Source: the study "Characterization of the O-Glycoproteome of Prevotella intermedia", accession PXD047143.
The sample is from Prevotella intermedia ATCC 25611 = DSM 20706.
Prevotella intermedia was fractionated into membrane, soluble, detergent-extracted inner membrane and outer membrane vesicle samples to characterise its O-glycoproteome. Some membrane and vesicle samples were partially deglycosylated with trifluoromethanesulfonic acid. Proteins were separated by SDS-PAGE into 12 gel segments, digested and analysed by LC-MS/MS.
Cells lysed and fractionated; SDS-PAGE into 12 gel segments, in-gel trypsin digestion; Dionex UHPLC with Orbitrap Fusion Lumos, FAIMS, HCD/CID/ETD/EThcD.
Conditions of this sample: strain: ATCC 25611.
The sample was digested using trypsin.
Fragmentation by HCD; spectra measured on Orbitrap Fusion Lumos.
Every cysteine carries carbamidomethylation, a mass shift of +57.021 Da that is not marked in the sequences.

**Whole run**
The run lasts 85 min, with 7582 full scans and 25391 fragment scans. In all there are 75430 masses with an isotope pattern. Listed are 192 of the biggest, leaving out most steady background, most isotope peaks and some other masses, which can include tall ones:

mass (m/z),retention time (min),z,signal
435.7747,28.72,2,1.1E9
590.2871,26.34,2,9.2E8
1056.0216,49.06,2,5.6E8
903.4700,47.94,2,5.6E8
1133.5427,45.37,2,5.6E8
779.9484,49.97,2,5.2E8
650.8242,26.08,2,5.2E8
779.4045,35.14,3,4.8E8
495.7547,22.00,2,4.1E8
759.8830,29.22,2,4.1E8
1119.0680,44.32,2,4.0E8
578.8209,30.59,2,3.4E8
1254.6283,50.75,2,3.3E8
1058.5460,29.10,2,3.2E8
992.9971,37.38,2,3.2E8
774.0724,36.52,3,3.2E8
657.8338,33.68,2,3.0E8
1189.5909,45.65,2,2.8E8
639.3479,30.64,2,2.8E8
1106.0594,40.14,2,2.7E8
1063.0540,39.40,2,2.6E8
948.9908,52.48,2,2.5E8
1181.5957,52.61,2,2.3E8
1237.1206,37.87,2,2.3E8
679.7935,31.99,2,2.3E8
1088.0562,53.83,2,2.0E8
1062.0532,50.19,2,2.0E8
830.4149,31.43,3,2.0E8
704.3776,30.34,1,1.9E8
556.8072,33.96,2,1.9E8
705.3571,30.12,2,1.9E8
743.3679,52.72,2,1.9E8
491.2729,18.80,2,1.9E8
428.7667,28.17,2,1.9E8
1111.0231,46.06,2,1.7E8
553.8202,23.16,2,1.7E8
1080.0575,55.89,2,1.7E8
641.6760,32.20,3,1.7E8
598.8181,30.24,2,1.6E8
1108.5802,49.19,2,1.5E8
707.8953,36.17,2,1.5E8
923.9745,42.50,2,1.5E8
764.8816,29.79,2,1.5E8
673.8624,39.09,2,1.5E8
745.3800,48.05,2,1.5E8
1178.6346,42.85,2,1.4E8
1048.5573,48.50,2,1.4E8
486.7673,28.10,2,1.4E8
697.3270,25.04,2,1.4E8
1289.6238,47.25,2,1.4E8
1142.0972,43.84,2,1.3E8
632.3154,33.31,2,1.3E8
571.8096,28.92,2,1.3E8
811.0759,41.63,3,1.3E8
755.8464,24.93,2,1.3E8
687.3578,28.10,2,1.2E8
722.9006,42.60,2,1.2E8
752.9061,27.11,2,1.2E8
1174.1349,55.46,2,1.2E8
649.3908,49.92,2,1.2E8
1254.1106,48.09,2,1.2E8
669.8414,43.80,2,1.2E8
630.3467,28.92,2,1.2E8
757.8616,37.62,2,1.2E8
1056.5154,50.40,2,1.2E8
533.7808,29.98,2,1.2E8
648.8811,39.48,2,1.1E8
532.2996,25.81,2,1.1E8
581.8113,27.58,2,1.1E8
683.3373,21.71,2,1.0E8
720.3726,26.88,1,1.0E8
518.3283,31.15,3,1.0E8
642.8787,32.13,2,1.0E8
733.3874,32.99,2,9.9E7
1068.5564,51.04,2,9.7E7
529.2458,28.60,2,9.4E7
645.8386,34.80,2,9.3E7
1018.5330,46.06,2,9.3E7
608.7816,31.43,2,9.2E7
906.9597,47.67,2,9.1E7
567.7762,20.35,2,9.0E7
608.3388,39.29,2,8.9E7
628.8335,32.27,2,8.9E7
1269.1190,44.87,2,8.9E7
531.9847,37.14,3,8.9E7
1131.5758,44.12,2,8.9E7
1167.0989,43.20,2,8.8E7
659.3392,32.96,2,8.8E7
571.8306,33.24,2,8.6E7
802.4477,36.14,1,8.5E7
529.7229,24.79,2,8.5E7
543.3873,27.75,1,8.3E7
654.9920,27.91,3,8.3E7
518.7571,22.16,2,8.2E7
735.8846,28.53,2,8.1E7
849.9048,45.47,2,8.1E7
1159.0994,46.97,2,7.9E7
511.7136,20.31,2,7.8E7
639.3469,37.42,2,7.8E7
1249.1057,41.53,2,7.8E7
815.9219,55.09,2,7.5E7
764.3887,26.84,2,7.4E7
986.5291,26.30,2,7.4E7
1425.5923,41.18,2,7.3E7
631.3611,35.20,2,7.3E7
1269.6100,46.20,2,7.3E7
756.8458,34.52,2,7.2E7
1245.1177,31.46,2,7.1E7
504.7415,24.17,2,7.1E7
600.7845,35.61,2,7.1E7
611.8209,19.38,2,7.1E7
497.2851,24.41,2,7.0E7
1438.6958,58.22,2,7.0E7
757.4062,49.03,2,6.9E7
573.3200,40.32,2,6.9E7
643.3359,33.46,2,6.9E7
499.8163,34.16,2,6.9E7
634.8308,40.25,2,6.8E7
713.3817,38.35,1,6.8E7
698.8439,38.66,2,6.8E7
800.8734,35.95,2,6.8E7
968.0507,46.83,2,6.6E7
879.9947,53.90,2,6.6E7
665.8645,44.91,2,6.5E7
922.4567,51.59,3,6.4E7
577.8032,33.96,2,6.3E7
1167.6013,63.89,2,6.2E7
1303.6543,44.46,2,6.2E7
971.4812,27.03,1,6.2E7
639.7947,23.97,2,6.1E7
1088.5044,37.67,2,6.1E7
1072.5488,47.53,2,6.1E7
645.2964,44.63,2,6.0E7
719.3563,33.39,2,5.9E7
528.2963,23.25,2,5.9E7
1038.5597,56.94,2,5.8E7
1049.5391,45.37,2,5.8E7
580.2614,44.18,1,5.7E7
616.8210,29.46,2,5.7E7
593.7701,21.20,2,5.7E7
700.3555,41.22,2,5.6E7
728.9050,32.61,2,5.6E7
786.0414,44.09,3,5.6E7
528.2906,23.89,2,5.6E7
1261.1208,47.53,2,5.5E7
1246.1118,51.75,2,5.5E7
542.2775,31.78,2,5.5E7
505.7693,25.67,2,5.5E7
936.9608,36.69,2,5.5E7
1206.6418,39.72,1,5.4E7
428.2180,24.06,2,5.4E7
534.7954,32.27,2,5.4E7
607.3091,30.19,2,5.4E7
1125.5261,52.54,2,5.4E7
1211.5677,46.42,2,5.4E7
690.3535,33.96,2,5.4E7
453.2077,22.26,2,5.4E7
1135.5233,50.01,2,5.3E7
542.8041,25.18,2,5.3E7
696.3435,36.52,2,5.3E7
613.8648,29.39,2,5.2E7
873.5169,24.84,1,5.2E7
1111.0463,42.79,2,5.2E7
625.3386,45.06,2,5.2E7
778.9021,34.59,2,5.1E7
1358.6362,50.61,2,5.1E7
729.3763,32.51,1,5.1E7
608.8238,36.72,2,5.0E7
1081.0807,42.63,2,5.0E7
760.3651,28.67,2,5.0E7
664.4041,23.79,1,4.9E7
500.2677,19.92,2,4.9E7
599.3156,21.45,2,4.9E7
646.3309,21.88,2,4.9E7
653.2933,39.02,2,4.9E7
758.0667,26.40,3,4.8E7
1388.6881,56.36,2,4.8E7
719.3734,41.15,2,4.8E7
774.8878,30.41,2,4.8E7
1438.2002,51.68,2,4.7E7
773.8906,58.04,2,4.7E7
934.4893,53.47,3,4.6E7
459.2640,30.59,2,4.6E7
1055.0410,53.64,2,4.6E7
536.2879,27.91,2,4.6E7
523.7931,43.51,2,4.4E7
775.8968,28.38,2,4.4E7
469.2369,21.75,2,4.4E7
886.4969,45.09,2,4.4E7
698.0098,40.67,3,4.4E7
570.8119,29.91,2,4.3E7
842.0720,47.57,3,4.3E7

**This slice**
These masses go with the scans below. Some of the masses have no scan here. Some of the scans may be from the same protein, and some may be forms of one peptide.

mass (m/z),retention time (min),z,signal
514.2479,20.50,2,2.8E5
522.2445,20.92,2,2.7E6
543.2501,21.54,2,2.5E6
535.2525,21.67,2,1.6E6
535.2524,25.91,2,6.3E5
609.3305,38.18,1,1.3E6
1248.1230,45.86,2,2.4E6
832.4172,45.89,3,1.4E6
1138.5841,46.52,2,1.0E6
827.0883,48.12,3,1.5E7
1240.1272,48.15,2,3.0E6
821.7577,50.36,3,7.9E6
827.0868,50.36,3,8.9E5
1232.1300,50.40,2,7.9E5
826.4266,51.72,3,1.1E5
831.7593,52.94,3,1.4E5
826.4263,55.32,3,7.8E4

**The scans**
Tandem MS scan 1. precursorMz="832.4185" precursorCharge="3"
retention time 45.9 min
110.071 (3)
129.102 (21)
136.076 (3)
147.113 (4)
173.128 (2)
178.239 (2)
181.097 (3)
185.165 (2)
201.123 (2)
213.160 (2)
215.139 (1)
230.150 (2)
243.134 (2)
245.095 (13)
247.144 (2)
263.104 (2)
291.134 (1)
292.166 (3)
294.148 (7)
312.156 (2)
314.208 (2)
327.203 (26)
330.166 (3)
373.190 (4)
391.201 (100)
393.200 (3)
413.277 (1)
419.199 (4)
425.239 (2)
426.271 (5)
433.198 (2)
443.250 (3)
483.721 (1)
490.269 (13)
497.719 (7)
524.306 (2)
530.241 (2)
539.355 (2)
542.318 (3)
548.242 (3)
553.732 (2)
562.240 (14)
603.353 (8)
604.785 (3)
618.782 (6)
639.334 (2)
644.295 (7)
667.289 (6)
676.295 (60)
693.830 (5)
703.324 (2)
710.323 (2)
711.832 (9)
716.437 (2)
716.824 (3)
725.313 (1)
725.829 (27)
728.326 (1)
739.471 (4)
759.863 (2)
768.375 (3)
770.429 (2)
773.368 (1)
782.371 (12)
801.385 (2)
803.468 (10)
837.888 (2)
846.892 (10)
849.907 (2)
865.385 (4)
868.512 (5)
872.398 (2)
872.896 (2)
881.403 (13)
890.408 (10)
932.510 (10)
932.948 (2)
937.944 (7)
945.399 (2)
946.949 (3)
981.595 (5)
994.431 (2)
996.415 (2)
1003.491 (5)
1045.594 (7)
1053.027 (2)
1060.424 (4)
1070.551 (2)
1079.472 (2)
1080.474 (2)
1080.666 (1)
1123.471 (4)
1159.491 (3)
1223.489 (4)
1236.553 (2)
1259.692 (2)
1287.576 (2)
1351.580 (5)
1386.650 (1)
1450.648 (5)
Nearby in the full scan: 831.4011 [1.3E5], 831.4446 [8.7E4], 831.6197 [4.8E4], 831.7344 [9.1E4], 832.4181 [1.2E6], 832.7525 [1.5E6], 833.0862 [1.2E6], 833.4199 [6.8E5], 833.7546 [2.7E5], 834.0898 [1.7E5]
Annotation: 147.113 [y1 +K] | 294.148 [y2 +M(+15.99)] | 391.201 [y3 +P] | 490.269 [y4 +V] | 603.353 [y5 +L] | 716.437 [y6 +I] | 803.468 [y7 +S] | 932.510 [y8 +E] | 1045.594 [y9 +L] | 1259.692 [y11 +DV] | 292.166 [b2 +KY] | 728.326 [b6] | 865.385 [b7 +H] | 433.198 [b7^2] | 994.431 [b8 +E] | 497.719 [b8^2] | 1123.471 [b9 +E] | 562.240 [b9^2] | 1236.553 [b10 +L] | 618.782 [b10^2] | 1351.580 [b11 +D] | 676.295 [b11^2] | 1450.648 [b12 +V] | 725.829 [b12^2] | 782.371 [b13^2 +L] | 846.892 [b14^2 +E] | 890.408 [b15^2 +S] | 946.949 [b16^2 +I] | 1003.491 [b17^2 +L] | 1053.027 [b18^2 +V] | 129.102 [y1-H2O] | 230.150 [y2-CH4SO] | 327.203 [y3-CH4SO] | 373.190 [y3-H2O] | 426.271 [y4-CH4SO] | 539.355 [y5-CH4SO] | 739.471 [y7-CH4SO] | 868.512 [y8-CH4SO] | 981.595 [y9-CH4SO] | 1080.666 [y10-CH4SO] | 181.097 [b3-H2O^2] | 710.323 [b6-H2O] | 801.385 [b7-CH4SO] | 553.732 [b9-NH3^2] | 667.289 [b11-H2O^2] | 1386.650 [b12-CH4SO] | 716.824 [b12-H2O^2] | 773.368 [b13-H2O^2] | 837.888 [b14-H2O^2] | 881.403 [b15-H2O^2] | 937.944 [b16-H2O^2] | 173.128 [int(SI-CO)] | 185.165 [int(VL-CO)] | 201.123 [int(SI)] | 213.160 [int(VL)] | 215.139 [int(EL-CO)] | 243.134 [int(EL)] | 245.095 [int(PM(+15.99))] | 312.156 [int(LES-H2O)] | 314.208 [int(SIL)] | 330.166 [int(LES)] | 413.277 [int(SILV)] | 443.250 [int(LESI)] | 110.071 [H immonium] | 136.076 [Y immonium]
Top hit: KYSTM(+15.99)THEELDVLESILVPM(+15.99)K (99%)
Source protein: Crp/Fnr family transcriptional regulator (CLI71_08375, A0A0H5B0K2)

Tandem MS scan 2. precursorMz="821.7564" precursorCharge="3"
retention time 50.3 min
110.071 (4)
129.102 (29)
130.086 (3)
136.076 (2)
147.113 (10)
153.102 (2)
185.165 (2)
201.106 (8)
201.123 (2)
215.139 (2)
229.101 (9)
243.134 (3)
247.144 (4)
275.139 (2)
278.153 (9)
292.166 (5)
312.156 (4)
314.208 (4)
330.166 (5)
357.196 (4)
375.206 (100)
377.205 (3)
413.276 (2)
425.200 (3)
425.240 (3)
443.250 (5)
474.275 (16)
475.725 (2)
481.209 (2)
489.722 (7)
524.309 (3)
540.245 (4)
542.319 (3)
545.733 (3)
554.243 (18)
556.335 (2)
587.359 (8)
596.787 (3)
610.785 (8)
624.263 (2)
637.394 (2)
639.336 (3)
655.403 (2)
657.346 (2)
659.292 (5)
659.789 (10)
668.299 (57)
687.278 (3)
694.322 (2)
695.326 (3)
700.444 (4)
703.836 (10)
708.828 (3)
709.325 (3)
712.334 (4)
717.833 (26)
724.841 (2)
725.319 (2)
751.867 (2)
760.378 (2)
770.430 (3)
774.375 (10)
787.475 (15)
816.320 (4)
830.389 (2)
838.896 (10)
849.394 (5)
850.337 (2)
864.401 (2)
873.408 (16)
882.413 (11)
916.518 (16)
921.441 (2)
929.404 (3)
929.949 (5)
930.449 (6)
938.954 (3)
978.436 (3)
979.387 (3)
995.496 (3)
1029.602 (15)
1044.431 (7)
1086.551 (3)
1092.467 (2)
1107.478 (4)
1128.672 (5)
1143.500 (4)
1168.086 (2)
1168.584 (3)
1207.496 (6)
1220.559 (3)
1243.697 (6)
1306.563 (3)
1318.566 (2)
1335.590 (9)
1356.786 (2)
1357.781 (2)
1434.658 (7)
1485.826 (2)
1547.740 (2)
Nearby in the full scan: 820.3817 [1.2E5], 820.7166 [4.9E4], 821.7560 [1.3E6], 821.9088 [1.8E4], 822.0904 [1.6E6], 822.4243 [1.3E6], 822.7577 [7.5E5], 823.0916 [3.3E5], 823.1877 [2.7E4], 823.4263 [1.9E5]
Annotation: 147.113 [y1 +K] | 278.153 [y2 +M] | 375.206 [y3 +P] | 474.275 [y4 +V] | 587.359 [y5 +L] | 700.444 [y6 +I] | 787.475 [y7 +S] | 916.518 [y8 +E] | 1029.602 [y9 +L] | 1128.672 [y10 +V] | 1243.697 [y11 +D] | 1356.786 [y12 +L] | 1485.826 [y13 +E] | 1086.551 [y19^2] | 1168.086 [y20^2 +Y] | 292.166 [b2 +KY] | 712.334 [b6] | 849.394 [b7 +H] | 425.200 [b7^2] | 978.436 [b8 +E] | 489.722 [b8^2] | 1107.478 [b9 +E] | 554.243 [b9^2] | 1220.559 [b10 +L] | 610.785 [b10^2] | 1335.590 [b11 +D] | 668.299 [b11^2] | 1434.658 [b12 +V] | 717.833 [b12^2] | 1547.740 [b13 +L] | 774.375 [b13^2] | 838.896 [b14^2 +E] | 882.413 [b15^2 +S] | 938.954 [b16^2 +I] | 995.496 [b17^2 +L] | 129.102 [y1-H2O] | 130.086 [y1-NH3] | 357.196 [y3-H2O] | 275.139 [b2-NH3] | 694.322 [b6-H2O] | 481.209 [b8-NH3^2] | 545.733 [b9-NH3^2] | 1318.566 [b11-NH3] | 659.292 [b11-H2O^2] | 659.789 [b11-NH3^2] | 708.828 [b12-H2O^2] | 709.325 [b12-NH3^2] | 830.389 [b14-NH3^2] | 873.408 [b15-H2O^2] | 929.949 [b16-H2O^2] | 930.449 [b16-NH3^2] | 201.106 [int(PM-CO)] | 201.123 [int(SI)] | 215.139 [int(EL-CO)] | 229.101 [int(PM)] | 243.134 [int(EL)] | 312.156 [int(LES-H2O)] | 314.208 [int(SIL)] | 330.166 [int(LES)] | 413.276 [int(SILV)] | 443.250 [int(LESI)] | 110.071 [H immonium] | 136.076 [Y immonium] | 1168.584 [y20^2+i] | 1357.781 [y12+i]
Top hit: KYSTMTHEELDVLESILVPMK (99%)
Source protein: Crp/Fnr family transcriptional regulator (CLI71_08375, A0A0H5B0K2)

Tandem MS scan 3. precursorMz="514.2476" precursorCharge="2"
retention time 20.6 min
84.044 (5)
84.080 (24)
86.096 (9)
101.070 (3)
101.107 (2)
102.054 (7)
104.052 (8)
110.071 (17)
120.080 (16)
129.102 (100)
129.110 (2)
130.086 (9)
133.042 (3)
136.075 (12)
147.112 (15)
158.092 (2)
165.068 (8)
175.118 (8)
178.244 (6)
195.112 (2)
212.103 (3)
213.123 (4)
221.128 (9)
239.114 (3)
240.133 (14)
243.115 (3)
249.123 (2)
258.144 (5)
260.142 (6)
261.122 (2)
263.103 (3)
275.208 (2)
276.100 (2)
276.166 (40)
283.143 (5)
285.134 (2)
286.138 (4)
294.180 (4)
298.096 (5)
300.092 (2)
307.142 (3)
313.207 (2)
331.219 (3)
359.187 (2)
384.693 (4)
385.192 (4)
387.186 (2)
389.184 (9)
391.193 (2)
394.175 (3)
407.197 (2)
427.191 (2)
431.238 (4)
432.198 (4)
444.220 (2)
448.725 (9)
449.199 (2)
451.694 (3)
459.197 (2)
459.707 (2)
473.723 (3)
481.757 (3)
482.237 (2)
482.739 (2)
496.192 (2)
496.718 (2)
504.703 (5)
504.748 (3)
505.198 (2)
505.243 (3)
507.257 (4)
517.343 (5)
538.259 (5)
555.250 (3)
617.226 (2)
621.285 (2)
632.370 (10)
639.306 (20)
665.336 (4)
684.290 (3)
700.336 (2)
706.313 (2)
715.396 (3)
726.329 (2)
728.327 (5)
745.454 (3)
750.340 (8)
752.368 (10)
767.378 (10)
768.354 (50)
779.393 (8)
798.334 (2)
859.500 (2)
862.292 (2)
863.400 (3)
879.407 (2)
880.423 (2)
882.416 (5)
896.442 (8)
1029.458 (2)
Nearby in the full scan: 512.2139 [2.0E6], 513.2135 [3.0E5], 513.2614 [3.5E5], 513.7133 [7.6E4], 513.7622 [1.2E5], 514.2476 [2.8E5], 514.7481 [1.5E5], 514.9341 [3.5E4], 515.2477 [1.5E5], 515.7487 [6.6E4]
Annotation: 175.118 [y1 +R] | 276.166 [y2 +T] | 391.193 [y3 +D] | 538.259 [y4 +F] | 639.306 [y5 +T] | 768.354 [y6 +E] | 896.442 [y7 +K] | 448.725 [y7^2] | 260.142 [b2 +MK] | 389.184 [b3 +E] | 427.191 [b7^2] | 158.092 [y1-NH3] | 261.122 [y4-NH3^2] | 750.340 [y6-H2O] | 879.407 [y7-NH3] | 243.115 [b2-NH3] | 505.243 [prec-H2O^2] | 84.044 [E-H2O immonium] | 84.080 [K-NH3 immonium] | 101.107 [K immonium] | 102.054 [E immonium] | 104.052 [M immonium] | 120.080 [F immonium]
Top hit: MKETFDTR (99%)
Source protein: Crp/Fnr family transcriptional regulator (CLI71_08375, A0A0H5B0K2)
Probable second peptide in the scan: HTSTQENIDTLKR, 3+, precursor 514.93. Ions: 239.114 [b2] | 517.343 [y4] | 555.250 [b5] | 632.370 [y5] | 684.290 [b6] | 745.454 [y6] | 798.334 [b7] | 859.500 [y7]

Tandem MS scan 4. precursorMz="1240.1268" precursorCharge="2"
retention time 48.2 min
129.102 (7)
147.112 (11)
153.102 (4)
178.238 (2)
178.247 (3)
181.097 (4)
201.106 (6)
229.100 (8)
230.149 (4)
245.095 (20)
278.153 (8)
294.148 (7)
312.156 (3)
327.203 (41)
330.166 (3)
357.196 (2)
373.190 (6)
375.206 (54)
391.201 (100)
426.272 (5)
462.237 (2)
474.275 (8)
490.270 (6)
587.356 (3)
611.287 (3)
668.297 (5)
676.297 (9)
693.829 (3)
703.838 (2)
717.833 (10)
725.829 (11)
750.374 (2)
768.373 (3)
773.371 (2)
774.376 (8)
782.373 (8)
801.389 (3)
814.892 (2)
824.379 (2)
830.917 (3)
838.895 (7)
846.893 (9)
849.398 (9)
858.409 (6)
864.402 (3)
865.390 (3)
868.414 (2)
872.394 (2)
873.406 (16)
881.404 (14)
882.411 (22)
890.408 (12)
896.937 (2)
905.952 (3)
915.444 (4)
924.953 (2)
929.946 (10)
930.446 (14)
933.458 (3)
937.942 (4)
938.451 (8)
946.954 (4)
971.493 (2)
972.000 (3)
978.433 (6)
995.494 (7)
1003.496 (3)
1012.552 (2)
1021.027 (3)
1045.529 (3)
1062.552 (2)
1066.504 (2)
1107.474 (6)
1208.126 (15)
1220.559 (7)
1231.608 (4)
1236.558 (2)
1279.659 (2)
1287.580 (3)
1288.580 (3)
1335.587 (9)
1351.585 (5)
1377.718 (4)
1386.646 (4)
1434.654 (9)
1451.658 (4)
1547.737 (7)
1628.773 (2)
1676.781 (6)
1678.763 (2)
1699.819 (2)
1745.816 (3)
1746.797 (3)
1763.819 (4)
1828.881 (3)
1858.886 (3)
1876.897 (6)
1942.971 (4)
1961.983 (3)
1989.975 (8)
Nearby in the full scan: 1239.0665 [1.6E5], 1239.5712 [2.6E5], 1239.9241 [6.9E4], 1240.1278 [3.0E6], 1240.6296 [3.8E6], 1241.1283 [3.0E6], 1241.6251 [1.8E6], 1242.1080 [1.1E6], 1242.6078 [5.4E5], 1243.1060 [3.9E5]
Against scan 1, this peptide measures about 15.99 Da lighter. Recurring here: that scan's y1, y2, y3 and y4. Shifted by that mass: that scan's b7 to 849.398, b8 to 978.433, b9 to 1107.474, b10 to 1220.559, b11 to 1335.587.
Annotation: 147.112 [y1 +K] | 294.148 [y2 +M(+15.99)] | 391.201 [y3 +P] | 490.270 [y4 +V] | 611.287 [b5] | 849.398 [b7 +TH] | 978.433 [b8 +E] | 1107.474 [b9 +E] | 1220.559 [b10 +L] | 1335.587 [b11 +D] | 668.297 [b11^2] | 1434.654 [b12 +V] | 717.833 [b12^2] | 1547.737 [b13 +L] | 774.376 [b13^2] | 1676.781 [b14 +E] | 838.895 [b14^2] | 1763.819 [b15 +S] | 882.411 [b15^2] | 1876.897 [b16 +I] | 1989.975 [b17 +L] | 995.494 [b17^2] | 129.102 [y1-H2O] | 230.149 [y2-CH4SO] | 327.203 [y3-CH4SO] | 373.190 [y3-H2O] | 426.272 [y4-CH4SO] | 462.237 [b4-H2O] | 1745.816 [b15-H2O] | 1746.797 [b15-NH3] | 873.406 [b15-H2O^2] | 1858.886 [b16-H2O] | 929.946 [b16-H2O^2] | 930.446 [b16-NH3^2] | 1961.983 [a17] | 1208.126 [prec-CH4SO^2] | 1231.608 [prec-NH3^2] | 245.095 [int(PM(+15.99))] | 312.156 [int(LES-H2O)] | 330.166 [int(LES)]
Top hit: KYSTMTHEELDVLESILVPM(+15.99)K (99%)
Source protein: Crp/Fnr family transcriptional regulator (CLI71_08375, A0A0H5B0K2)

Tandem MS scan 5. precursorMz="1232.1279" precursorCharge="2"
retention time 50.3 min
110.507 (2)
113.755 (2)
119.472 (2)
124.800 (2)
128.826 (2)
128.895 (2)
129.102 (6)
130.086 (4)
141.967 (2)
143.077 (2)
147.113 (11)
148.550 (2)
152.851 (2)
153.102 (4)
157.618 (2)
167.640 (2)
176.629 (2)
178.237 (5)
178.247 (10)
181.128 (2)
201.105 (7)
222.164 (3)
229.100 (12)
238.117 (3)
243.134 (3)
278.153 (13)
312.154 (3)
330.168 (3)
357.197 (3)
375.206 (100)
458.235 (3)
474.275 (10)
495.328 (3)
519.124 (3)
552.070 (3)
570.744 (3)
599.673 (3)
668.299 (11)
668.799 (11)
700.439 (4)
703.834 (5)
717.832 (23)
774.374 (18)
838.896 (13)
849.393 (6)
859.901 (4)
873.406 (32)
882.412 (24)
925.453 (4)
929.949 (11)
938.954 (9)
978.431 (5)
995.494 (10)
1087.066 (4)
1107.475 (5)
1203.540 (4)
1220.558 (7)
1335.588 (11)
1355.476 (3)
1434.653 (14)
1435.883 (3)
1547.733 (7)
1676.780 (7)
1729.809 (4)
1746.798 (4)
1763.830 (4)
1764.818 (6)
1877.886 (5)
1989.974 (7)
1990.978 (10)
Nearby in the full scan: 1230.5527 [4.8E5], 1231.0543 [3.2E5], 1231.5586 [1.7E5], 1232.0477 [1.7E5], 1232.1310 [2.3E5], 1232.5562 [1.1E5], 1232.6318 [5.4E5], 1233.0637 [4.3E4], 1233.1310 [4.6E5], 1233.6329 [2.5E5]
The same neutral mass as scan 2, in a different charge state and at about the same time. The peaks in common include scan 2's b15^2, b16^2, b17^2, y1, y2, y3, y4 and y6.
Annotation: 147.113 [y1 +K] | 278.153 [y2 +M] | 375.206 [y3 +P] | 474.275 [y4 +V] | 700.439 [y6 +IL] | 849.393 [b7] | 978.431 [b8 +E] | 1107.475 [b9 +E] | 1220.558 [b10 +L] | 1335.588 [b11 +D] | 668.299 [b11^2] | 1434.653 [b12 +V] | 717.832 [b12^2] | 1547.733 [b13 +L] | 774.374 [b13^2] | 1676.780 [b14 +E] | 838.896 [b14^2] | 1763.830 [b15 +S] | 882.412 [b15^2] | 938.954 [b16^2 +I] | 1989.974 [b17 +L] | 995.494 [b17^2] | 129.102 [y1-H2O] | 130.086 [y1-NH3] | 357.197 [y3-H2O] | 1203.540 [b10-NH3] | 1746.798 [b15-NH3] | 873.406 [b15-H2O^2] | 929.949 [b16-H2O^2] | 201.105 [int(PM-CO)] | 229.100 [int(PM)] | 243.134 [int(EL)] | 312.154 [int(LES-H2O)] | 330.168 [int(LES)] | 668.799 [b11^2+i] | 1990.978 [b17+i]
Top hit: KYSTMTHEELDVLESILVPMK (99%)
Source protein: Crp/Fnr family transcriptional regulator (CLI71_08375, A0A0H5B0K2)

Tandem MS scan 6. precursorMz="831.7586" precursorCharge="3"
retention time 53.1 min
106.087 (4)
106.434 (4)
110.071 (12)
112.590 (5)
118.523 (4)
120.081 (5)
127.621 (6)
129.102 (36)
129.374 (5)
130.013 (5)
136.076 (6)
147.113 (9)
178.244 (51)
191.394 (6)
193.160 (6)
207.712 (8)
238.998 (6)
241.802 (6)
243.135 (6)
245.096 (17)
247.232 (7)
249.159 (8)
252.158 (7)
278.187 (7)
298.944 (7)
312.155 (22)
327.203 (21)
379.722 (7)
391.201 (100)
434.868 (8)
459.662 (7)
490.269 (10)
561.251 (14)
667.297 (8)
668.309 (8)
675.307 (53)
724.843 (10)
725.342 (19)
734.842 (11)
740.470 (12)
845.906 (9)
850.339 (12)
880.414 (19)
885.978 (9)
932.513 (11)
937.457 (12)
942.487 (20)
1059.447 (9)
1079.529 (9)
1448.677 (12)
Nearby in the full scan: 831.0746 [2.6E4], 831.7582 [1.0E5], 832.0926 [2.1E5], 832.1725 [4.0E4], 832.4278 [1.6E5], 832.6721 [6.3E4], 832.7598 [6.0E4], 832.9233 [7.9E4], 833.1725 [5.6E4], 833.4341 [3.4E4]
Annotation: 147.113 [y1 +K] | 391.201 [y3 +PM(+15.99)] | 490.269 [y4 +V] | 932.513 [y8] | 561.251 [b9^2] | 675.307 [b11^2 +LD] | 1448.677 [b12 +V] | 724.843 [b12^2] | 845.906 [b14^2 +LE] | 129.102 [y1-H2O] | 327.203 [y3-CH4SO] | 880.414 [b15-H2O^2] | 937.457 [b16-NH3^2] | 243.135 [int(EL)] | 245.096 [int(PM(+15.99))] | 110.071 [H immonium] | 136.076 [Y immonium]
Top hit: KYSTMTHE(+14.02)ELDVLESILVPM(+15.99)K (20%); alternatively KYSTMTHEE(+14.02)LDVLESILVPM(+15.99)K (20%)
The doubt is over which residue is modified.
Source protein: Crp/Fnr family transcriptional regulator (CLI71_08375, A0A0H5B0K2), if the peptide is right

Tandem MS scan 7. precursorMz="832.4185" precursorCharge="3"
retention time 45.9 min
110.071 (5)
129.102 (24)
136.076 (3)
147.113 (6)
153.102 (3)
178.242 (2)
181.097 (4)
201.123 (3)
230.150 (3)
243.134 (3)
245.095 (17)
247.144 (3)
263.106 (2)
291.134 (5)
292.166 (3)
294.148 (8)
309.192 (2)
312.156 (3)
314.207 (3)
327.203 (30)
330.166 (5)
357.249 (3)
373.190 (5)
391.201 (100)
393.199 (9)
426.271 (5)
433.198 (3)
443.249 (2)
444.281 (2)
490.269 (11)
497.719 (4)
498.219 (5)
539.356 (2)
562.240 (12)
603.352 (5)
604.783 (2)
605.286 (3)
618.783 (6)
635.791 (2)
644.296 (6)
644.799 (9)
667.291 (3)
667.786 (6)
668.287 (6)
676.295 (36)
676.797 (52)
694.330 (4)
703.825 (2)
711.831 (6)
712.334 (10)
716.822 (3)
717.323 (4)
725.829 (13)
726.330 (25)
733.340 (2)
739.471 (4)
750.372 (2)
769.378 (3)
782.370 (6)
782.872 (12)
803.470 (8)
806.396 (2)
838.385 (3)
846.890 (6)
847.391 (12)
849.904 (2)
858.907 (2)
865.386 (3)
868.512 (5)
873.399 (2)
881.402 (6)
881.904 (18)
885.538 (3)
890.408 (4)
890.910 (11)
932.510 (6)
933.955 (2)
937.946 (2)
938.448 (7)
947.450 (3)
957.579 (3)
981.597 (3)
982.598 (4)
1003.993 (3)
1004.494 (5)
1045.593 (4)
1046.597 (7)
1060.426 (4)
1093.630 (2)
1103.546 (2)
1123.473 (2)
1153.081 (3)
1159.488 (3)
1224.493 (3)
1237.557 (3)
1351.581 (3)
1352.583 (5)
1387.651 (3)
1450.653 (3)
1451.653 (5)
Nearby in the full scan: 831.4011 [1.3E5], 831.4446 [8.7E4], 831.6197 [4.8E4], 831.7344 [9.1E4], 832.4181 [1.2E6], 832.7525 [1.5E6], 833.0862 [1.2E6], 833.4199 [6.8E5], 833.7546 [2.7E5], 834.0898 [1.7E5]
Same precursor as scan 1 and at about the same time. Recurring here: scan 1's y1, y2, y3, y4, y5, y7, y8 and y9.
Annotation: 147.113 [y1 +K] | 294.148 [y2 +M(+15.99)] | 391.201 [y3 +P] | 490.269 [y4 +V] | 603.352 [y5 +L] | 803.470 [y7 +SI] | 932.510 [y8 +E] | 1045.593 [y9 +L] | 292.166 [b2 +KY] | 865.386 [b7] | 433.198 [b7^2] | 497.719 [b8^2 +E] | 1123.473 [b9 +E] | 562.240 [b9^2] | 618.783 [b10^2 +L] | 1351.581 [b11 +D] | 676.295 [b11^2] | 1450.653 [b12 +V] | 725.829 [b12^2] | 782.370 [b13^2 +L] | 846.890 [b14^2 +E] | 890.408 [b15^2 +S] | 129.102 [y1-H2O] | 230.150 [y2-CH4SO] | 327.203 [y3-CH4SO] | 373.190 [y3-H2O] | 426.271 [y4-CH4SO] | 539.356 [y5-CH4SO] | 739.471 [y7-CH4SO] | 868.512 [y8-CH4SO] | 981.597 [y9-CH4SO] | 181.097 [b3-H2O^2] | 667.291 [b11-H2O^2] | 667.786 [b11-NH3^2] | 716.822 [b12-H2O^2] | 717.323 [b12-NH3^2] | 838.385 [b14-NH3^2] | 881.402 [b15-H2O^2] | 937.946 [b16-H2O^2] | 201.123 [int(SI)] | 243.134 [int(EL)] | 245.095 [int(PM(+15.99))] | 312.156 [int(LES-H2O)] | 314.207 [int(SIL)] | 330.166 [int(LES)] | 443.249 [int(LESI)] | 110.071 [H immonium] | 136.076 [Y immonium] | 498.219 [b8^2+i] | 668.287 [b11-NH3^2+i] | 676.797 [b11^2+i] | 847.391 [b14^2+i] | 982.598 [y9-CH4SO+i] | 1451.653 [b12+i]
Top hit: KYSTM(+15.99)THEELDVLESILVPM(+15.99)K (98%)
Source protein: Crp/Fnr family transcriptional regulator (CLI71_08375, A0A0H5B0K2)

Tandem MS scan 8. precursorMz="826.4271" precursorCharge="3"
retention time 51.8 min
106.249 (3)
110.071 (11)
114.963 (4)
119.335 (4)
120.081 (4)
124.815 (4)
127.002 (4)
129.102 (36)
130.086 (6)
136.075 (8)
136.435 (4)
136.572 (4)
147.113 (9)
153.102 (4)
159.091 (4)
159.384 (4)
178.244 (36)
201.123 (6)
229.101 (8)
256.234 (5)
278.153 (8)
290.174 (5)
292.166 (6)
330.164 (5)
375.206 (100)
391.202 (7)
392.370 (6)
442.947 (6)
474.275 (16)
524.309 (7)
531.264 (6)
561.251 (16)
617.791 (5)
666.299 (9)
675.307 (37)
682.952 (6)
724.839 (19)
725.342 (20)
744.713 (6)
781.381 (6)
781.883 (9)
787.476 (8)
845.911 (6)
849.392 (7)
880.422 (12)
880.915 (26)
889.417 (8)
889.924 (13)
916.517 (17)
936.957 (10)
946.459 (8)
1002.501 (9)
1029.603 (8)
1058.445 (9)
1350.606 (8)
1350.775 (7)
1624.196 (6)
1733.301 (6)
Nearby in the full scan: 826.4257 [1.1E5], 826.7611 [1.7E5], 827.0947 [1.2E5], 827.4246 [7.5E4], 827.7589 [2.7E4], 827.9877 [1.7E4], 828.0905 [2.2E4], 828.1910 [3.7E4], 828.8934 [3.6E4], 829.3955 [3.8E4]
Annotation: 147.113 [y1 +K] | 278.153 [y2 +M] | 375.206 [y3 +P] | 474.275 [y4 +V] | 787.476 [y7 +SIL] | 916.517 [y8 +E] | 1029.603 [y9 +L] | 292.166 [b2 +KY] | 849.392 [b7] | 561.251 [b9^2 +E(+14.02)E] | 617.791 [b10^2 +L] | 675.307 [b11^2 +D] | 724.839 [b12^2 +V] | 781.381 [b13^2 +L] | 845.911 [b14^2 +E] | 889.417 [b15^2 +S] | 1002.501 [b17^2 +IL] | 129.102 [y1-H2O] | 130.086 [y1-NH3] | 666.299 [b11-H2O^2] | 880.422 [b15-H2O^2] | 936.957 [b16-H2O^2] | 201.123 [int(SI)] | 229.101 [int(PM)] | 330.164 [int(LES)] | 110.071 [H immonium] | 136.075 [Y immonium] | 725.342 [b12^2+i] | 781.883 [b13^2+i] | 889.924 [b15^2+i]
Top hit: KYSTMTHE(+14.02)ELDVLESILVPMK (45%); alternatively KYSTMTHEE(+14.02)LDVLESILVPMK (45%)
The doubt is over which residue is modified.
Source protein: Crp/Fnr family transcriptional regulator (CLI71_08375, A0A0H5B0K2)

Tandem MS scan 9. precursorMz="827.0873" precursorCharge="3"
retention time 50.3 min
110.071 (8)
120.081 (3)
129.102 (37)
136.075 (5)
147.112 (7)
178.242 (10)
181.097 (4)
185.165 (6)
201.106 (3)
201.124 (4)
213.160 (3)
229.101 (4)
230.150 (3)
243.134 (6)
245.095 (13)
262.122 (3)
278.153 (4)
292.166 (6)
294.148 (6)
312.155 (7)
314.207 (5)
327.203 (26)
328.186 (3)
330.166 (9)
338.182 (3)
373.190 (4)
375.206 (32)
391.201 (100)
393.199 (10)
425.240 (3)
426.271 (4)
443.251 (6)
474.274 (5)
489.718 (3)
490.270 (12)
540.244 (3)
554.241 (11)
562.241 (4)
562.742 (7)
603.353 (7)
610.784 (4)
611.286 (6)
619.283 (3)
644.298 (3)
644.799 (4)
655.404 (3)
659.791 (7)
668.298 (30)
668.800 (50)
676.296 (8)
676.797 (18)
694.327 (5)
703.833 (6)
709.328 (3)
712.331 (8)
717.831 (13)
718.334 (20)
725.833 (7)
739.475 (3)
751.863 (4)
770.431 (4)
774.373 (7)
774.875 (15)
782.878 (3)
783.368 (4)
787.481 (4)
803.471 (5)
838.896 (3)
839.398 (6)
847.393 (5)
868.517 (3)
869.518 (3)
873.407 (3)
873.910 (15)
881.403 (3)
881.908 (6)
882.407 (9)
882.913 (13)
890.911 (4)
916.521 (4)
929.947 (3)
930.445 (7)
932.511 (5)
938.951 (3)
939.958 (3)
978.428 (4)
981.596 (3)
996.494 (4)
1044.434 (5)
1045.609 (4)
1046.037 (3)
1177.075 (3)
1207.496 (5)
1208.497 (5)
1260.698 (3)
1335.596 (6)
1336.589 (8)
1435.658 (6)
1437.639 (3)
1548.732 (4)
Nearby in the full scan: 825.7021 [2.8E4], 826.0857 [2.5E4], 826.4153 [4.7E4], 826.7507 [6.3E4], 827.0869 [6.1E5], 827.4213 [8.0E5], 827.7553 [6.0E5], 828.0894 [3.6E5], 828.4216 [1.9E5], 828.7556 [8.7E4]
The same neutral mass as scan 4, at another charge, but 2 min later. Recurring here: scan 4's b12^2, b13^2, b14^2, b15^2, y1, y2, y3 and y4.
Annotation: 147.112 [y1 +K] | 294.148 [y2 +M(+15.99)] | 391.201 [y3 +P] | 490.270 [y4 +V] | 603.353 [y5 +L] | 803.471 [y7 +SI] | 932.511 [y8 +E] | 292.166 [b2 +KY] | 611.286 [b5 +STM] | 712.331 [b6 +T] | 978.428 [b8 +HE] | 489.718 [b8^2] | 554.241 [b9^2 +E] | 610.784 [b10^2 +L] | 1335.596 [b11 +D] | 668.298 [b11^2] | 717.831 [b12^2 +V] | 774.373 [b13^2 +L] | 838.896 [b14^2 +E] | 882.407 [b15^2 +S] | 938.951 [b16^2 +I] | 129.102 [y1-H2O] | 230.150 [y2-CH4SO] | 327.203 [y3-CH4SO] | 373.190 [y3-H2O] | 426.271 [y4-CH4SO] | 739.475 [y7-CH4SO] | 868.517 [y8-CH4SO] | 981.596 [y9-CH4SO] | 181.097 [b3-H2O^2] | 694.327 [b6-H2O] | 659.791 [b11-NH3^2] | 873.407 [b15-H2O^2] | 929.947 [b16-H2O^2] | 930.445 [b16-NH3^2] | 312.155 [int(LES-H2O)] | 314.207 [int(SIL)] | 328.186 [int(LDV)] | 330.166 [int(LES)] | 443.251 [int(LESI)] | 110.071 [H immonium] | 136.075 [Y immonium] | 718.334 [b12^2+i] | 869.518 [y8-CH4SO+i] | 882.913 [b15^2+i] | 1336.589 [b11+i]
Top hit: KYSTMTHEELDVLESILVPM(+15.99)K (99%)
Source protein: Crp/Fnr family transcriptional regulator (CLI71_08375, A0A0H5B0K2)

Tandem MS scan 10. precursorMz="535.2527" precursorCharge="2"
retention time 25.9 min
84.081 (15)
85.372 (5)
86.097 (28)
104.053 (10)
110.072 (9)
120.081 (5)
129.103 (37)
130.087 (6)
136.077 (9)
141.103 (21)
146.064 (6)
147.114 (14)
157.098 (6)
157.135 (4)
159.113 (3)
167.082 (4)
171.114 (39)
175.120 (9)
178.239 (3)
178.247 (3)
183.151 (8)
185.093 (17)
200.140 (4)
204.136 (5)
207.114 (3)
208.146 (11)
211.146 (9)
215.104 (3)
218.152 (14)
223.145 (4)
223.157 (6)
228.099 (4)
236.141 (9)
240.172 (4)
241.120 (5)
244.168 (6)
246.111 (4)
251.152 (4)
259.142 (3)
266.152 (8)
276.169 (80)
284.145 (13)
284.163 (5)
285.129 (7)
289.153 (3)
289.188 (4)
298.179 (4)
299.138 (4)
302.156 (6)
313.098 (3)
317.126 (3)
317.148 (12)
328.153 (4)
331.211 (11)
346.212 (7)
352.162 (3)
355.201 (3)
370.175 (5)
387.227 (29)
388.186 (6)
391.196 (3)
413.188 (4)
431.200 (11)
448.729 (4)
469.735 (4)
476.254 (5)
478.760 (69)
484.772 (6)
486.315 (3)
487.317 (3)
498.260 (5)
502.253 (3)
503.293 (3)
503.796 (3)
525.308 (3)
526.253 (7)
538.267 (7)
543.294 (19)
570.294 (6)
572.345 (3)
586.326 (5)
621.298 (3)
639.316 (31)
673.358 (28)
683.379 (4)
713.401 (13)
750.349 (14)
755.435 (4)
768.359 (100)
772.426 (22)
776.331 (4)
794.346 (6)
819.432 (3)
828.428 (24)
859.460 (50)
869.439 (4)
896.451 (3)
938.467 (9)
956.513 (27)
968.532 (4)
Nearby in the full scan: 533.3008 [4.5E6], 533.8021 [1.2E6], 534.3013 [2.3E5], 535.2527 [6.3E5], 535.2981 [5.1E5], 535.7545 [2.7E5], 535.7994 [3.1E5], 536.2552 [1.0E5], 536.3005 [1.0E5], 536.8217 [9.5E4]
Compared with scan 3, the neutral mass is about 42.01 Da heavier. Recurring here: that scan's y1, y2, y3, y4, y5, y6, y7 and y7^2. Shifted by that mass: that scan's b2 to 302.156, b3 to 431.200.
Annotation: 175.120 [y1 +R] | 276.169 [y2 +T] | 391.196 [y3 +D] | 538.267 [y4 +F] | 639.316 [y5 +T] | 768.359 [y6 +E] | 896.451 [y7 +K] | 448.729 [y7^2] | 302.156 [b2 +(+42.01)-MK] | 431.200 [b3 +E] | 794.346 [b6 +TFD] | 259.142 [y2-NH3] | 621.298 [y5-H2O] | 750.349 [y6-H2O] | 284.145 [b2-H2O] | 285.129 [b2-NH3] | 413.188 [b3-H2O] | 776.331 [b6-H2O] | 146.064 [a1] | 526.253 [prec-H2O^2] | 84.081 [K-NH3 immonium] | 104.053 [M immonium] | 120.081 [F immonium]
Top hit: (+42.01)-MKETFDTR (98%)
Source protein: Crp/Fnr family transcriptional regulator (CLI71_08375, A0A0H5B0K2)

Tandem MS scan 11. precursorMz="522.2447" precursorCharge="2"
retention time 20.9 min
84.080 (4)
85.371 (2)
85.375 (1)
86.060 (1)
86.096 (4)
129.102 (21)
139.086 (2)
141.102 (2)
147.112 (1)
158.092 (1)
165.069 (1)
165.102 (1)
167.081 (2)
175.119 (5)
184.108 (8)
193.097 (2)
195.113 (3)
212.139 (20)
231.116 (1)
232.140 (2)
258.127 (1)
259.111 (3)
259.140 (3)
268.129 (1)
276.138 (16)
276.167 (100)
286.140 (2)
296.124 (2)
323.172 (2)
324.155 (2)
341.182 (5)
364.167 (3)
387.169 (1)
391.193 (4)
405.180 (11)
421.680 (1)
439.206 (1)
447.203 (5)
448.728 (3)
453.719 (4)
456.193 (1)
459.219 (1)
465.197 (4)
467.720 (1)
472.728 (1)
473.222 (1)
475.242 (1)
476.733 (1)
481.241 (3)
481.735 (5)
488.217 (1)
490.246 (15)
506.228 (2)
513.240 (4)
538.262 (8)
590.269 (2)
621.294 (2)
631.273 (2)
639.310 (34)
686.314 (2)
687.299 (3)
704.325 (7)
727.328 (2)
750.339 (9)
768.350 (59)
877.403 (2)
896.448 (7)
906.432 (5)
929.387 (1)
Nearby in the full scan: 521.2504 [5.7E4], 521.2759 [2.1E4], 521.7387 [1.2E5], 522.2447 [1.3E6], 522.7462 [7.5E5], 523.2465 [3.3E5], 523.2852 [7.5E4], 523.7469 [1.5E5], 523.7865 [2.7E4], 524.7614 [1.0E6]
Against scan 3, the neutral mass is about 15.99 Da heavier. Shared peaks include scan 3's y1, y2, y3, y4, y5, y6, y7 and y7^2. Shifted by that mass: that scan's b2 to 276.138, b3 to 405.180.
Annotation: 175.119 [y1 +R] | 276.167 [y2 +T] | 391.193 [y3 +D] | 538.262 [y4 +F] | 639.310 [y5 +T] | 768.350 [y6 +E] | 896.448 [y7 +K] | 448.728 [y7^2] | 276.138 [b2 +M(+15.99)K] | 405.180 [b3 +E] | 506.228 [b4 +T] | 158.092 [y1-NH3] | 259.140 [y2-NH3] | 621.294 [y5-H2O] | 750.339 [y6-H2O] | 212.139 [b2-CH4SO] | 258.127 [b2-H2O] | 259.111 [b2-NH3] | 341.182 [b3-CH4SO] | 387.169 [b3-H2O] | 488.217 [b4-H2O] | 704.325 [b6-CH4SO] | 490.246 [prec-CH4SO^2] | 513.240 [prec-H2O^2] | 465.197 [int(TFDT)] | 84.080 [K-NH3 immonium]
Top hit: M(+15.99)KETFDTR (99%)
Source protein: Crp/Fnr family transcriptional regulator (CLI71_08375, A0A0H5B0K2)
Probable second peptide in the scan: ISDHDNWR, 2+, precursor 521.74. Ions: 475.242 [y3] | 590.269 [y4] | 727.328 [y5] | 929.387 [y7]

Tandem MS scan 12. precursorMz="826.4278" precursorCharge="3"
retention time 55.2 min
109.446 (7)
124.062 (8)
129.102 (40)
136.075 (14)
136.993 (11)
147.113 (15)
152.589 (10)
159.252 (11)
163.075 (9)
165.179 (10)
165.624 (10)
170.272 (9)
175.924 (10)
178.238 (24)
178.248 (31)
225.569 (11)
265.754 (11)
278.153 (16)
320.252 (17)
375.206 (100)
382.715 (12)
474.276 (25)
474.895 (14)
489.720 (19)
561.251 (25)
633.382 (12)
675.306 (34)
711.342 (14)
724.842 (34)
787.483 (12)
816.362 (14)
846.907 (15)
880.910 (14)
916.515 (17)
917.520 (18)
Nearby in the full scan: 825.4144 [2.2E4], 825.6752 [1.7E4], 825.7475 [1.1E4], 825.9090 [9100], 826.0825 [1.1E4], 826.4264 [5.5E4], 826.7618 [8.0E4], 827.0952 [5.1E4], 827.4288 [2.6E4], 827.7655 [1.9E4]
Compared with scan 2, this peptide measures about 14.01 Da heavier. Recurring here: that scan's b8^2, y1, y2, y3, y4, y7 and y8. Moved by the same mass, divided by the ion's charge: that scan's b9^2 to 561.251, b11^2 to 675.306, b12^2 to 724.842.
Annotation: 147.113 [y1 +K] | 278.153 [y2 +M] | 375.206 [y3 +P] | 474.276 [y4 +V] | 787.483 [y7 +SIL] | 916.515 [y8 +E] | 489.720 [b8^2] | 561.251 [b9^2 +E(+14.02)] | 675.306 [b11^2 +LD] | 724.842 [b12^2 +V] | 129.102 [y1-H2O] | 880.910 [b15-NH3^2] | 136.075 [Y immonium] | 917.520 [y8+i]
Top hit: KYSTMTHEE(+14.02)LDVLESILVPMK (70%); alternatively KYSTMTHE(+14.02)ELDVLESILVPMK (15%)
The doubt is over which residue is modified.
Source protein: Crp/Fnr family transcriptional regulator (CLI71_08375, A0A0H5B0K2)

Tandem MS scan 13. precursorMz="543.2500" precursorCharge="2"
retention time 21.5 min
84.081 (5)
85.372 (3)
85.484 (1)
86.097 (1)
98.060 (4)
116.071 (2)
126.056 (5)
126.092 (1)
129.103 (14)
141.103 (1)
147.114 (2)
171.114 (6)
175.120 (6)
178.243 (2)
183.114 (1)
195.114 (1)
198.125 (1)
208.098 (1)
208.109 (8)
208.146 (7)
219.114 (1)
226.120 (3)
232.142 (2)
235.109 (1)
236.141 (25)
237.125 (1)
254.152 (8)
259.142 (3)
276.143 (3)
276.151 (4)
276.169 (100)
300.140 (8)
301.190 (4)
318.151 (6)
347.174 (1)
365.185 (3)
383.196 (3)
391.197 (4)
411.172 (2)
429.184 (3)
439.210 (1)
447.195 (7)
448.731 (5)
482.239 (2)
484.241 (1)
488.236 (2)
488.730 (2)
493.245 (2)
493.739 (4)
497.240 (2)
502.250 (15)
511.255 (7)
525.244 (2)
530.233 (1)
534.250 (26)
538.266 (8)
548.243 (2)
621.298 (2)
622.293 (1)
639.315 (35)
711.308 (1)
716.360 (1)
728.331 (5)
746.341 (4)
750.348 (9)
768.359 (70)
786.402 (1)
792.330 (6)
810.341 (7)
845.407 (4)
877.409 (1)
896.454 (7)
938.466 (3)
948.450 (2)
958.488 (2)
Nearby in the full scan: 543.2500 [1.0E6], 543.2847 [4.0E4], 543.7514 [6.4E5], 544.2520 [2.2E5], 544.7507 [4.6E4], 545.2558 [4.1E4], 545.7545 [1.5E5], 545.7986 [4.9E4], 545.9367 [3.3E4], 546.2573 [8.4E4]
Against scan 10, this peptide measures about 15.99 Da heavier. Recurring here: that scan's y1, y2, y3, y4, y5, y6, y7 and y7^2. Moved by the same mass: scan 10's b2 to 318.151, b3 to 447.195, b6 to 810.341.
Annotation: 175.120 [y1 +R] | 276.169 [y2 +T] | 391.197 [y3 +D] | 538.266 [y4 +F] | 639.315 [y5 +T] | 768.359 [y6 +E] | 896.454 [y7 +K] | 448.731 [y7^2] | 318.151 [b2 +(+42.01)-M(+15.99)K] | 447.195 [b3 +E] | 548.243 [b4 +T] | 810.341 [b6 +FD] | 259.142 [y2-NH3] | 622.293 [y5-NH3] | 750.348 [y6-H2O] | 254.152 [b2-CH4SO] | 300.140 [b2-H2O] | 383.196 [b3-CH4SO] | 429.184 [b3-H2O] | 484.241 [b4-CH4SO] | 530.233 [b4-H2O] | 746.341 [b6-CH4SO] | 792.330 [b6-H2O] | 511.255 [prec-CH4SO^2] | 534.250 [prec-H2O^2] | 84.081 [K-NH3 immonium]
Top hit: (+42.01)-M(+15.99)KETFDTR (99%)
Source protein: Crp/Fnr family transcriptional regulator (CLI71_08375, A0A0H5B0K2)

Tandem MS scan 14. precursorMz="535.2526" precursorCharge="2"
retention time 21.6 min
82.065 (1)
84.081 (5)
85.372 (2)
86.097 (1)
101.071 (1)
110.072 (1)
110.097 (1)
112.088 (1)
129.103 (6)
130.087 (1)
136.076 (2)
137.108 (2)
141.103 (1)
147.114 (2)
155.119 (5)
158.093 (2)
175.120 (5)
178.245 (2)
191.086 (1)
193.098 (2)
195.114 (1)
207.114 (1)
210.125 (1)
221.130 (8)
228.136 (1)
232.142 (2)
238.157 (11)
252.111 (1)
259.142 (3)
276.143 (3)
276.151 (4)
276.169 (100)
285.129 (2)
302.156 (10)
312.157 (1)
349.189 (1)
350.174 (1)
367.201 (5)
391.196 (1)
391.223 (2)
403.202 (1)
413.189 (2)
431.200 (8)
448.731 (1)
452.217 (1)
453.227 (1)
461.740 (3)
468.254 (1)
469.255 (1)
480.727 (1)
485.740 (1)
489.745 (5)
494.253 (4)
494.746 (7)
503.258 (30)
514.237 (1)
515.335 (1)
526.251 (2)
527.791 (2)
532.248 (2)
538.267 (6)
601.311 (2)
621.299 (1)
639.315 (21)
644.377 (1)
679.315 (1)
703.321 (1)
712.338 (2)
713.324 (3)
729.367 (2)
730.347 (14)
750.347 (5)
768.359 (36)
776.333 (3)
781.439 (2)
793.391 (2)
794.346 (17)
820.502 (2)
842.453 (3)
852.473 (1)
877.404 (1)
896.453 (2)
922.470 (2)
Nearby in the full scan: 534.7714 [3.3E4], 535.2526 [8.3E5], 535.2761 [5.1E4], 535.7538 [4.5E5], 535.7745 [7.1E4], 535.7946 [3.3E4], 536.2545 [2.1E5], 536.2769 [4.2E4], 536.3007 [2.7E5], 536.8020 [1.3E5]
The same precursor as scan 10, but 4 min earlier. The peaks in common include that scan's y1, y2, y3, y4, y5, y6, y7 and y7^2.
Annotation: 175.120 [y1 +R] | 276.169 [y2 +T] | 391.196 [y3 +D] | 538.267 [y4 +F] | 639.315 [y5 +T] | 768.359 [y6 +E] | 896.453 [y7 +K] | 448.731 [y7^2] | 302.156 [b2 +(+42.01)-MK] | 431.200 [b3 +E] | 532.248 [b4 +T] | 679.315 [b5 +F] | 794.346 [b6 +D] | 158.093 [y1-NH3] | 259.142 [y2-NH3] | 621.299 [y5-H2O] | 750.347 [y6-H2O] | 285.129 [b2-NH3] | 413.189 [b3-H2O] | 514.237 [b4-H2O] | 776.333 [b6-H2O] | 403.202 [a3] | 526.251 [prec-H2O^2] | 84.081 [K-NH3 immonium] | 112.088 [R-NH3 immonium]
Top hit: (+42.01)-MKETFDTR (99%)
Source protein: Crp/Fnr family transcriptional regulator (CLI71_08375, A0A0H5B0K2)

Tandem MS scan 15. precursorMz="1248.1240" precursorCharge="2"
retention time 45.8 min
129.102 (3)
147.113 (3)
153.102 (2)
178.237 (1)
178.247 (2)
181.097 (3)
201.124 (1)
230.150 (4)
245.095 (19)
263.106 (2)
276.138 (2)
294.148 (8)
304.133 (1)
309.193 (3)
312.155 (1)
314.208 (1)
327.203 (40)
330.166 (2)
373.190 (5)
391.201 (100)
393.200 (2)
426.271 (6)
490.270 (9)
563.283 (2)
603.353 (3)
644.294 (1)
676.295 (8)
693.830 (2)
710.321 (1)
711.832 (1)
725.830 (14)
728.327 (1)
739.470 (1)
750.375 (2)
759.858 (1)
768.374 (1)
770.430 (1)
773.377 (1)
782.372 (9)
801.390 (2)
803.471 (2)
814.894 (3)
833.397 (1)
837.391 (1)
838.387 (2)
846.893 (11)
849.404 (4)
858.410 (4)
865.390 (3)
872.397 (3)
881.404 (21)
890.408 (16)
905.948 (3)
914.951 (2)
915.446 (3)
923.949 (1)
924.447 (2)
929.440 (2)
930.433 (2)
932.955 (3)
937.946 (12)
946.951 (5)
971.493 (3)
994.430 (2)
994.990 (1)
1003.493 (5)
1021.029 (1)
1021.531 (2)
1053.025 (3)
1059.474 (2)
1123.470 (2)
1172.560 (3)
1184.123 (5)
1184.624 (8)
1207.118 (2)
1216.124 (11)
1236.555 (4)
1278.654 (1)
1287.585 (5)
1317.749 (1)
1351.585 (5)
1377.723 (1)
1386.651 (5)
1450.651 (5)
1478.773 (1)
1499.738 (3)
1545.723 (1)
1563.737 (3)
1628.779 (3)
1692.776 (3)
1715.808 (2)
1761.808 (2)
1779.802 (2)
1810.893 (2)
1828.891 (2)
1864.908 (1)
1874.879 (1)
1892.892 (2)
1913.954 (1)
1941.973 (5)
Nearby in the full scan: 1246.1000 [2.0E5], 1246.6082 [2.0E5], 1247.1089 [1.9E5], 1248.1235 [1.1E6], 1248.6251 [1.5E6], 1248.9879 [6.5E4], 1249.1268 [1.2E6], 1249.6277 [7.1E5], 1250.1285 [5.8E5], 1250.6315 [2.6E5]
Same neutral mass as scan 1, at another charge and at about the same time. The peaks in common include scan 1's b17^2, b18^2, y1, y2, y3, y4, y5 and y7.
Annotation: 147.113 [y1 +K] | 294.148 [y2 +M(+15.99)] | 391.201 [y3 +P] | 490.270 [y4 +V] | 603.353 [y5 +L] | 803.471 [y7 +SI] | 728.327 [b6] | 865.390 [b7 +H] | 994.430 [b8 +E] | 1123.470 [b9 +E] | 1236.555 [b10 +L] | 1351.585 [b11 +D] | 676.295 [b11^2] | 1450.651 [b12 +V] | 725.830 [b12^2] | 1563.737 [b13 +L] | 782.372 [b13^2] | 1692.776 [b14 +E] | 846.893 [b14^2] | 1779.802 [b15 +S] | 890.408 [b15^2] | 1892.892 [b16 +I] | 946.951 [b16^2] | 1003.493 [b17^2 +L] | 1053.025 [b18^2 +V] | 129.102 [y1-H2O] | 230.150 [y2-CH4SO] | 276.138 [y2-H2O] | 327.203 [y3-CH4SO] | 373.190 [y3-H2O] | 426.271 [y4-CH4SO] | 739.470 [y7-CH4SO] | 563.283 [b5-CH4SO] | 710.321 [b6-H2O] | 801.390 [b7-CH4SO] | 930.433 [b8-CH4SO] | 1059.474 [b9-CH4SO] | 1172.560 [b10-CH4SO] | 1287.585 [b11-CH4SO] | 1386.651 [b12-CH4SO] | 1499.738 [b13-CH4SO] | 1545.723 [b13-H2O] | 1628.779 [b14-CH4SO] | 838.387 [b14-NH3^2] | 1715.808 [b15-CH4SO] | 1761.808 [b15-H2O] | 881.404 [b15-H2O^2] | 1828.891 [b16-CH4SO] | 1874.879 [b16-H2O] | 937.946 [b16-H2O^2] | 1941.973 [b17-CH4SO] | 837.391 [a7] | 1864.908 [a16] | 1216.124 [prec-CH4SO^2] | 201.124 [int(SI)] | 245.095 [int(PM(+15.99))] | 312.155 [int(LES-H2O)] | 314.208 [int(SIL)] | 330.166 [int(LES)]
Top hit: KYSTM(+15.99)THEELDVLESILVPM(+15.99)K (99%)
Source protein: Crp/Fnr family transcriptional regulator (CLI71_08375, A0A0H5B0K2)

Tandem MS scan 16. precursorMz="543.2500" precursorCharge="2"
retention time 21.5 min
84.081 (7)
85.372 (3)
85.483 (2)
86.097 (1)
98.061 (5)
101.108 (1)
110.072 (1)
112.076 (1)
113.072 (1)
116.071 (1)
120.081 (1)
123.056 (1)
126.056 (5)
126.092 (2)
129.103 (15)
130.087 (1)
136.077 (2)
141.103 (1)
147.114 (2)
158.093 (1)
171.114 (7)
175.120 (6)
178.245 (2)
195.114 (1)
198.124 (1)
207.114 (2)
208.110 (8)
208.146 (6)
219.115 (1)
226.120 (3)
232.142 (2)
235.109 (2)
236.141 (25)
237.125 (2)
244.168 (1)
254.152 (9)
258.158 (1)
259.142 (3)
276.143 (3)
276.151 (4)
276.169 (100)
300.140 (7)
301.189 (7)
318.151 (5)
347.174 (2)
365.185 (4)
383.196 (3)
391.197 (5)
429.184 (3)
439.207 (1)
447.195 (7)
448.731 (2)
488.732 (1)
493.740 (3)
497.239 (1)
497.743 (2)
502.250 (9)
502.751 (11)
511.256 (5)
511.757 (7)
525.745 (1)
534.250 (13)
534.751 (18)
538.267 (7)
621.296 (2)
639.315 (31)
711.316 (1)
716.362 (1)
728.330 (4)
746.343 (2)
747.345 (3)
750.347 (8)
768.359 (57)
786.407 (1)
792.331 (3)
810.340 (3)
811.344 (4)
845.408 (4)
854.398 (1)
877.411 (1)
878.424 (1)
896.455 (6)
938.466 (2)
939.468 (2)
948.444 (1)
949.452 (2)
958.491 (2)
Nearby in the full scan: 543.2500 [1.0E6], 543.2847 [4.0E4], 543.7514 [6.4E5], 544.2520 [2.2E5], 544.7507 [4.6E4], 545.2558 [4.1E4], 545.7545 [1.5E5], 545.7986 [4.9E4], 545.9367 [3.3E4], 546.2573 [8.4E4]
Same precursor as scan 13 and at about the same time. Shared peaks include scan 13's y1, y2, y3, y4, y5, y6, y7 and y7^2.
Annotation: 175.120 [y1 +R] | 276.169 [y2 +T] | 391.197 [y3 +D] | 538.267 [y4 +F] | 639.315 [y5 +T] | 768.359 [y6 +E] | 896.455 [y7 +K] | 448.731 [y7^2] | 318.151 [b2 +(+42.01)-M(+15.99)K] | 447.195 [b3 +E] | 810.340 [b6 +TFD] | 158.093 [y1-NH3] | 258.158 [y2-H2O] | 259.142 [y2-NH3] | 750.347 [y6-H2O] | 254.152 [b2-CH4SO] | 300.140 [b2-H2O] | 383.196 [b3-CH4SO] | 429.184 [b3-H2O] | 746.343 [b6-CH4SO] | 792.331 [b6-H2O] | 511.256 [prec-CH4SO^2] | 534.250 [prec-H2O^2] | 84.081 [K-NH3 immonium] | 101.108 [K immonium] | 120.081 [F immonium] | 534.751 [prec-H2O^2+i]
Top hit: (+42.01)-M(+15.99)KETFDTR (99%)
Source protein: Crp/Fnr family transcriptional regulator (CLI71_08375, A0A0H5B0K2)

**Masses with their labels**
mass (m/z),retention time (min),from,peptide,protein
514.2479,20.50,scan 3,MKETFDTR,Crp/Fnr family transcriptional regulator (A0A0H5B0K2)
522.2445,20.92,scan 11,M(+15.99)KETFDTR,Crp/Fnr family transcriptional regulator (A0A0H5B0K2)
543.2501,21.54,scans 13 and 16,(+42.01)-M(+15.99)KETFDTR,Crp/Fnr family transcriptional regulator (A0A0H5B0K2)
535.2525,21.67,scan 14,(+42.01)-MKETFDTR,Crp/Fnr family transcriptional regulator (A0A0H5B0K2)
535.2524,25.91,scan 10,(+42.01)-MKETFDTR,Crp/Fnr family transcriptional regulator (A0A0H5B0K2)
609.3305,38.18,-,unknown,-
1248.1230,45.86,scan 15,KYSTM(+15.99)THEELDVLESILVPM(+15.99)K,Crp/Fnr family transcriptional regulator (A0A0H5B0K2)
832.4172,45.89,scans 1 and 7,KYSTM(+15.99)THEELDVLESILVPM(+15.99)K,Crp/Fnr family transcriptional regulator (A0A0H5B0K2)
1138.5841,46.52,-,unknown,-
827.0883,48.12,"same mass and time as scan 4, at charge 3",KYSTMTHEELDVLESILVPM(+15.99)K,Crp/Fnr family transcriptional regulator (A0A0H5B0K2)
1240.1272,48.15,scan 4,KYSTMTHEELDVLESILVPM(+15.99)K,Crp/Fnr family transcriptional regulator (A0A0H5B0K2)
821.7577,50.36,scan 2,KYSTMTHEELDVLESILVPMK,Crp/Fnr family transcriptional regulator (A0A0H5B0K2)
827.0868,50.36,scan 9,KYSTMTHEELDVLESILVPM(+15.99)K,Crp/Fnr family transcriptional regulator (A0A0H5B0K2)
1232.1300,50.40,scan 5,KYSTMTHEELDVLESILVPMK,Crp/Fnr family transcriptional regulator (A0A0H5B0K2)
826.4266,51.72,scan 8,KYSTMTHE(+14.02)ELDVLESILVPMK (site uncertain),Crp/Fnr family transcriptional regulator (A0A0H5B0K2)
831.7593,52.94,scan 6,KYSTMTHE(+14.02)ELDVLESILVPM(+15.99)K (only a guess),"Crp/Fnr family transcriptional regulator (A0A0H5B0K2), if the peptide is right"
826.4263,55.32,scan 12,KYSTMTHEE(+14.02)LDVLESILVPMK (site uncertain),Crp/Fnr family transcriptional regulator (A0A0H5B0K2)

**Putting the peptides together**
- Scans 1, 2, 3, 4, 5, 7, 8, 9, 10, 11, 12, 13, 14, 15 and 16: 2 peptides of Crp/Fnr family transcriptional regulator (CLI71_08375, A0A0H5B0K2). These scans cover residues 1-8 and 17-37 of its 197 residues. Scan 6 may belong here too.